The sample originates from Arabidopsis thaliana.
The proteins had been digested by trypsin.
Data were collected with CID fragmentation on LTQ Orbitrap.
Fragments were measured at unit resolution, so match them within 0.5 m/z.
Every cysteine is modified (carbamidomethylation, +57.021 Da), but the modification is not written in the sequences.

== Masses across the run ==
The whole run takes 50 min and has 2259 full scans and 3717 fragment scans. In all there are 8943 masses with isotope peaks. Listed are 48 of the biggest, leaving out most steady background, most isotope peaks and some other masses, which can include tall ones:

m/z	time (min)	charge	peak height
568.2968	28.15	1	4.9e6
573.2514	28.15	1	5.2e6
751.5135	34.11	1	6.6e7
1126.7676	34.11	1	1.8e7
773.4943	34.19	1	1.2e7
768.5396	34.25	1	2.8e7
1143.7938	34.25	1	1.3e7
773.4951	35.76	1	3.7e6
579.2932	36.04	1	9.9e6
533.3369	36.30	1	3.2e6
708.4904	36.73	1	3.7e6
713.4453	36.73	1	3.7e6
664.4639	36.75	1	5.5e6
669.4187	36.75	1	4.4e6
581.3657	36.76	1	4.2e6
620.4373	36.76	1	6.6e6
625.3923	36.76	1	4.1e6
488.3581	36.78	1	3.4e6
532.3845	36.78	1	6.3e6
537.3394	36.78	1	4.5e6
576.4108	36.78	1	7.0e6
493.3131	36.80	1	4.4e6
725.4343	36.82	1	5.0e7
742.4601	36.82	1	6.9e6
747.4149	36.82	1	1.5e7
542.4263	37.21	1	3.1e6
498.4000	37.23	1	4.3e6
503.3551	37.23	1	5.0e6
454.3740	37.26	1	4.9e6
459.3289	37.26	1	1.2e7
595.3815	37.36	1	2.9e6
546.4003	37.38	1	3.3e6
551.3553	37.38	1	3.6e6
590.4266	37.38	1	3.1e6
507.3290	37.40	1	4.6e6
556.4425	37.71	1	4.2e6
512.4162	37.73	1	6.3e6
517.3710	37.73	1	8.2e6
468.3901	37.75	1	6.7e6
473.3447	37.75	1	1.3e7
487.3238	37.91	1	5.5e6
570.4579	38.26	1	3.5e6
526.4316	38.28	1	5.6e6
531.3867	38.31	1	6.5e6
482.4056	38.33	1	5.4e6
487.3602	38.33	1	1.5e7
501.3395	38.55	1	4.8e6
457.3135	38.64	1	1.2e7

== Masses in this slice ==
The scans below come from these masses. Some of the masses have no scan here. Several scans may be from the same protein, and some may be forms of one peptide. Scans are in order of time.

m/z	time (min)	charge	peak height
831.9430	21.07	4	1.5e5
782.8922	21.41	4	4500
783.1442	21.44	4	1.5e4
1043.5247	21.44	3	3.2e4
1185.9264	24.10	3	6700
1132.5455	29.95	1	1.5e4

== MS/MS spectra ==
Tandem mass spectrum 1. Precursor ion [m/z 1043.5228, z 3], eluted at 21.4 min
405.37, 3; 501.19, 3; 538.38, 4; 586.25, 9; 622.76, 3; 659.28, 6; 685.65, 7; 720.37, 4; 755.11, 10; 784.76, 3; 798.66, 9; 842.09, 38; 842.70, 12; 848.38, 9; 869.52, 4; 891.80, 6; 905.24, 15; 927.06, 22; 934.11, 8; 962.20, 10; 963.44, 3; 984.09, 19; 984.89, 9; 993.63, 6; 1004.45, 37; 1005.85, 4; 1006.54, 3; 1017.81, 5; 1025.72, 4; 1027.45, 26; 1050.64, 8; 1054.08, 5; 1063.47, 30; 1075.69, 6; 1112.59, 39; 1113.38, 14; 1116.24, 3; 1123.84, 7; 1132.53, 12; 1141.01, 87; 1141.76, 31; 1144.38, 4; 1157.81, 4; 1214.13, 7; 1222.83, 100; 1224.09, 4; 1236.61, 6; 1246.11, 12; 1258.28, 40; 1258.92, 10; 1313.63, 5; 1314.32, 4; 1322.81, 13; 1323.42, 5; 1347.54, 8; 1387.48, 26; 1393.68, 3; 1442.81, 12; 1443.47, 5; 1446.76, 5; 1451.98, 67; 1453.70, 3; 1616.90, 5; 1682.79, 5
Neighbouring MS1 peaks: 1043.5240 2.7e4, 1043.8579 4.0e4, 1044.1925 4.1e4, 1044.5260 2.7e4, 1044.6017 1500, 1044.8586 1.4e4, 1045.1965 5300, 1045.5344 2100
Top candidate: LIEEEAYGVASNAVSSDDDGIKILELYSK
ID confidence: firm, 99%
Close rivals: none close
Fragment annotation: a5 (586.25), y13++ or y22-H2O+++ (755.11), y14++ (798.66), y15++ (842.09), b7 (848.38), y16++ (891.80), b8 (905.24), y17++ (927.06), y18++ (984.09), y8 (993.63), b9 (1004.45), y19++ (1027.45), y20-H2O++ (1054.08), y20++ (1063.47), b10 (1075.69), y21++ (1112.59), y22++ (1141.01), y23++ (1222.83), b24-H2O++ (1236.61), b24++ (1246.11), y24++ (1258.28), y25-H2O++ (1313.63), y25++ (1322.81), b13 (1347.54), y26++ (1387.48), y12 (1393.68), y27-H2O++ (1442.81), b14 (1446.76), y27++ (1451.98), y15 (1682.79)

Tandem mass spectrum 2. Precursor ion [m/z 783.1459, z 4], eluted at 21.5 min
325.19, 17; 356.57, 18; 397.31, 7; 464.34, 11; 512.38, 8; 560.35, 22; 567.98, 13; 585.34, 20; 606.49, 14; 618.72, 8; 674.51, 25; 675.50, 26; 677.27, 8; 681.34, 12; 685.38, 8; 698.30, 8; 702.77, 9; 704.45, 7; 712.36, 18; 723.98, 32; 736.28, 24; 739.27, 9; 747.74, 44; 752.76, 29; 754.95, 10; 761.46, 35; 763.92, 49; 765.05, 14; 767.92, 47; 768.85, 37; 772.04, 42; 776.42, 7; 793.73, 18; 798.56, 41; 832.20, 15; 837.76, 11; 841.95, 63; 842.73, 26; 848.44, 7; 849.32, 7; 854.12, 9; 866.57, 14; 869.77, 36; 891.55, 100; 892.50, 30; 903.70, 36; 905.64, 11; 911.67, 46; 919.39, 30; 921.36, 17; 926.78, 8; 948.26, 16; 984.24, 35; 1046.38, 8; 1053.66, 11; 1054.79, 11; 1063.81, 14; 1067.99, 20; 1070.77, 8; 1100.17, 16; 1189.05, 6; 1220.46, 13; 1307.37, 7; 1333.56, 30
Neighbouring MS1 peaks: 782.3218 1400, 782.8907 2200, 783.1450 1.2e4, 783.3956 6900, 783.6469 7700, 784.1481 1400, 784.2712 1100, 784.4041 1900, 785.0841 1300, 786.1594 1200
Top candidate: LIEEEAYGVASNAVSSDDDGIKILELYSK isolated at M+1
ID confidence: good, 90%
Close rivals: none close
Fragment annotation: y3 (397.31), y17+++ (618.72), b6 (685.38), b14++ (723.98), y13++ (754.95), y22+++ (761.46), y14++ (798.56), y15++ (841.95), b7 (848.44), y16++ (891.55), y17++ (926.78), y18++ (984.24), b23++ (1189.05)

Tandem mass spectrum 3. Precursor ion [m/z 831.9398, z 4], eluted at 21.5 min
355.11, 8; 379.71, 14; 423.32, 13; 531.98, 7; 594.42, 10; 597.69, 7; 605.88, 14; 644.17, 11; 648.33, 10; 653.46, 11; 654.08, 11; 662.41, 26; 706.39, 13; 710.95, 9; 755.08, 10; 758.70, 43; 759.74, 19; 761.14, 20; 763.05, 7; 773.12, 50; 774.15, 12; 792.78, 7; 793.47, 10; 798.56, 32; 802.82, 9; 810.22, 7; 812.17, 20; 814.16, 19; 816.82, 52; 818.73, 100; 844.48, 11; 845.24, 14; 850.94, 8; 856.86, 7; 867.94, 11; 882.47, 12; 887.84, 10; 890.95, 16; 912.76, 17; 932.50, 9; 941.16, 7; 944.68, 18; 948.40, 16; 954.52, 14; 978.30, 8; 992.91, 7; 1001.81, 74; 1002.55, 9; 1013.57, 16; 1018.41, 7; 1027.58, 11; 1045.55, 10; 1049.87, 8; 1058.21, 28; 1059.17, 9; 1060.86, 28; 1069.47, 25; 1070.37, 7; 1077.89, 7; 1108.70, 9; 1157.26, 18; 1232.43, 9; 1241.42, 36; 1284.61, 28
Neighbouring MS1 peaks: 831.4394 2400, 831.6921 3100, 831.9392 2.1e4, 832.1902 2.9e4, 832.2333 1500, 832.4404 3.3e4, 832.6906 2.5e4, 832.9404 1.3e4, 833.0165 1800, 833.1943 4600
Top candidate: unknown

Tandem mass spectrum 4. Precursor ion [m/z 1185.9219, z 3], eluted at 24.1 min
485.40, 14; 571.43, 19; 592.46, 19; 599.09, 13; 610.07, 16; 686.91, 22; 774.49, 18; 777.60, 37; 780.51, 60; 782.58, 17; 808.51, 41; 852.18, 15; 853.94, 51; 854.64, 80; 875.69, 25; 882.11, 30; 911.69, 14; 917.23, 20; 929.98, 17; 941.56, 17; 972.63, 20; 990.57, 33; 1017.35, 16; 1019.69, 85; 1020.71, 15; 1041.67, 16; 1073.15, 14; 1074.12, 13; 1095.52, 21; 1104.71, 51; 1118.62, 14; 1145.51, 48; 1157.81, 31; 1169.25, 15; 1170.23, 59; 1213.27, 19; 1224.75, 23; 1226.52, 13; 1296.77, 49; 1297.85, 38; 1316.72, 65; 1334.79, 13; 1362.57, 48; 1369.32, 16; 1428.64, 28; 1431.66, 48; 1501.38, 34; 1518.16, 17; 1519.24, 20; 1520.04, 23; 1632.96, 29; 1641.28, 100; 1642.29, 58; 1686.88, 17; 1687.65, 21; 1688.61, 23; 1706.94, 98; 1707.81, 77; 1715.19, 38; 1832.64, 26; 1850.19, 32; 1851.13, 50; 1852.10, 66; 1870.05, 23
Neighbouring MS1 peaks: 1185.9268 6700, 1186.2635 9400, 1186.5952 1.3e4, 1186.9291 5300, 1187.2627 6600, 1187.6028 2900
Top candidate: (pyro)-QYFLGLEKGLAGSGNPAYPGGPFFNPLGFGKDEK
ID confidence: good, 90%
Close rivals: none close
Fragment annotation: b5 (592.46), y7 (780.51), b16++ (808.51), y9-H2O (972.63), y9 (990.57), y19++ or b9 (1019.69), y10 (1104.71), b24++ (1226.52), b30++ (1519.24), b32++ or y32++ (1641.28), b17 (1686.88), y16 (1706.94), y16 M+1 (1707.81), y17 (1870.05)

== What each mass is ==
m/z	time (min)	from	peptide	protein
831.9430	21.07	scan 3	not assigned	-
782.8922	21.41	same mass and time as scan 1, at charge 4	LIEEEAYGVASNAVSSDDDGIKILELYSK	WPP2
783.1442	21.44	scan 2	LIEEEAYGVASNAVSSDDDGIKILELYSK isolated at M+1	WPP2
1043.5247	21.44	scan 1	LIEEEAYGVASNAVSSDDDGIKILELYSK	WPP2
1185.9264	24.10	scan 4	(pyro)-QYFLGLEKGLAGSGNPAYPGGPFFNPLGFGKDEK	LHCA3
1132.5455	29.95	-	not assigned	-